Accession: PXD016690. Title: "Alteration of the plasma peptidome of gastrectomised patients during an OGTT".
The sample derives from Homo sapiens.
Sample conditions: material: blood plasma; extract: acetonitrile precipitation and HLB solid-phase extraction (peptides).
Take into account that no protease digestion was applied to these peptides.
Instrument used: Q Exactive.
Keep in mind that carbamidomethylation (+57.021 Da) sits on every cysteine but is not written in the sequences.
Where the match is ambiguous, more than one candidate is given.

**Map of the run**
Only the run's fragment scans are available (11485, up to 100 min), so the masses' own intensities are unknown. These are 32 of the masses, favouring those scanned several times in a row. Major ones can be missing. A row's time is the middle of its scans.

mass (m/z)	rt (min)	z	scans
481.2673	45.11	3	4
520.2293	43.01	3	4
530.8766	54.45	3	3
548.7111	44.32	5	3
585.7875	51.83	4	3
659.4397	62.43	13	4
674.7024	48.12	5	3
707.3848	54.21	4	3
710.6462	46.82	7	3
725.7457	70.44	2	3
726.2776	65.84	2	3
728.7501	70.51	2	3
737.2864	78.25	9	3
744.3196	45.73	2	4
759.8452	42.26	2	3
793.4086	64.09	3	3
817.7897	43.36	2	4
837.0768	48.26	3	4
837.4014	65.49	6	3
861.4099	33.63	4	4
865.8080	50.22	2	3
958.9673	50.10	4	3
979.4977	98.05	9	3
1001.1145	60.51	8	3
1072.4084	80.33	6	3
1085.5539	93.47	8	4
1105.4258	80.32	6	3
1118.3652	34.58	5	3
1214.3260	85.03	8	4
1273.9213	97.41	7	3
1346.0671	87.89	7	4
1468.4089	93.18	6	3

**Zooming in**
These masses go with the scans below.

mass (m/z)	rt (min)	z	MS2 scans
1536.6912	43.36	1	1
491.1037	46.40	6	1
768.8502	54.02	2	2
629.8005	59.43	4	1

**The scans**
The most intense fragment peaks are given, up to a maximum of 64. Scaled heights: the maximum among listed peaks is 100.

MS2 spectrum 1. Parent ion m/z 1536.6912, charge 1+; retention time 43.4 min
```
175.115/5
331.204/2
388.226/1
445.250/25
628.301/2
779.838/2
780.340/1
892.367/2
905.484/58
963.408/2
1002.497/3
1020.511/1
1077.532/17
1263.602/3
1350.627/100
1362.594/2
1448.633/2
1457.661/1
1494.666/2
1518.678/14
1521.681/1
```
Marked peaks:
  331.20 y3
  388.23 y4
  445.25 y5
  905.48 y9
  1020.51 y10
  1077.53 y11
  1263.60 y13
  1350.63 y14
  892.37 b9
  963.41 b10
  1362.59 b15
  1002.50 y10-18
  1448.63 y15-17
  1518.68 precursor-18
First choice: ADSGEGDFLAEGGGVR
Match confidence: almost certain
Also possible: none close

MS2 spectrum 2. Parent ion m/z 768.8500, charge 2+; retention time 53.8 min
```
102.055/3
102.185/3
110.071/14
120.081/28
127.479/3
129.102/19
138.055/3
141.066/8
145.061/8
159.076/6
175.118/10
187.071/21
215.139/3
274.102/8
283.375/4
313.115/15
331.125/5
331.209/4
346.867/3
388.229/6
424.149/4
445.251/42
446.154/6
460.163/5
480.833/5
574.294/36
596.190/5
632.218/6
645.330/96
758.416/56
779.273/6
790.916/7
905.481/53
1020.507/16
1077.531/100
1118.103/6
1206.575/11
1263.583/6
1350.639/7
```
Same neutral mass as scan 1, in a different charge state, but 10 min later. Recurring here: that scan's y3, y4, y5, y9, y10, y11, y13 and y14.
Marked peaks:
  175.12 y1
  331.21 y3
  388.23 y4
  445.25 y5
  574.29 y6
  645.33 y7
  758.42 y8
  905.48 y9
  1020.51 y10
  1077.53 y11
  1206.58 y12
  1263.58 y13
  1350.64 y14
  187.07 b2
  274.10 b3
  331.13 b4
  460.16 b5
  632.22 b7
  779.27 b8
  313.12 b4-18
  159.08 a2
  145.06 internal SG
  102.06 imm. E
  120.08 imm. F
First choice: ADSGEGDFLAEGGGVR
Match confidence: almost certain
Also possible: none close

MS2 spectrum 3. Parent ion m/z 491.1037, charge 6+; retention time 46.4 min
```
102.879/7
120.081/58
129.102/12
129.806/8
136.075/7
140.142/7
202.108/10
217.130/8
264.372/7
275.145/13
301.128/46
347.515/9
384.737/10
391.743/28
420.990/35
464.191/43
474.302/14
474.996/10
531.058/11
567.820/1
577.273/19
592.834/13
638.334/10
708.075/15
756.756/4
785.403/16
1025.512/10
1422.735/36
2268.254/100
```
Marked peaks:
  474.30 y4
  2268.25 y18
  756.76 y18^3
  301.13 b2
  464.19 b3
  577.27 b4
  120.08 imm. F
  136.08 imm. Y
First choice: YHYLPFSLPHRRPHFFFPKSRIV
Match confidence: about even
Also possible: none close

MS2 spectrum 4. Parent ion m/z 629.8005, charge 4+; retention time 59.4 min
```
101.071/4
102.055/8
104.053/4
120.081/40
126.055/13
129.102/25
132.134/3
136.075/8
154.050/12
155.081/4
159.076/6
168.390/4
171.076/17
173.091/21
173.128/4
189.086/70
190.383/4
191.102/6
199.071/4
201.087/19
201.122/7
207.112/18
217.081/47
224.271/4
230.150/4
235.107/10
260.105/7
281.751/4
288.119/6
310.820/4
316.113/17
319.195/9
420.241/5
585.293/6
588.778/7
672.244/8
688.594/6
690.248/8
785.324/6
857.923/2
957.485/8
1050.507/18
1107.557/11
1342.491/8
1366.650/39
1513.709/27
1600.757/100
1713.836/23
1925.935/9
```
Marked peaks:
  191.10 y2
  319.20 y3
  420.24 y4
  1107.56 y10
  1366.65 y12
  1513.71 y13
  1600.76 y14
  1713.84 y15
  957.49 y17^2
  1050.51 y19^2
  217.08 b2
  288.12 b3
  690.25 b7
  173.09 y2-18
  199.07 b2-18
  672.24 b7-18
  785.32 b8-18
  189.09 a2
  159.08 internal AS
  173.13 internal SL-28
  201.09 internal EA
  201.12 internal SL
  207.11 internal SF-28
  230.15 internal TK
  235.11 internal SF
  260.11 internal MQ
  316.11 internal AED
  101.07 imm. Q
  102.06 imm. E
  104.05 imm. M
  120.08 imm. F
  136.08 imm. Y
First choice: SEAEDASLLSFMQGYMKHATKTA
Match confidence: almost certain
Also possible: none close

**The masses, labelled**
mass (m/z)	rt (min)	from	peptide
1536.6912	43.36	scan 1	ADSGEGDFLAEGGGVR
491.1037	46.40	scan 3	YHYLPFSLPHRRPHFFFPKSRIV (uncertain)
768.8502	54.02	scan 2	ADSGEGDFLAEGGGVR
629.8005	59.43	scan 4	SEAEDASLLSFMQGYMKHATKTA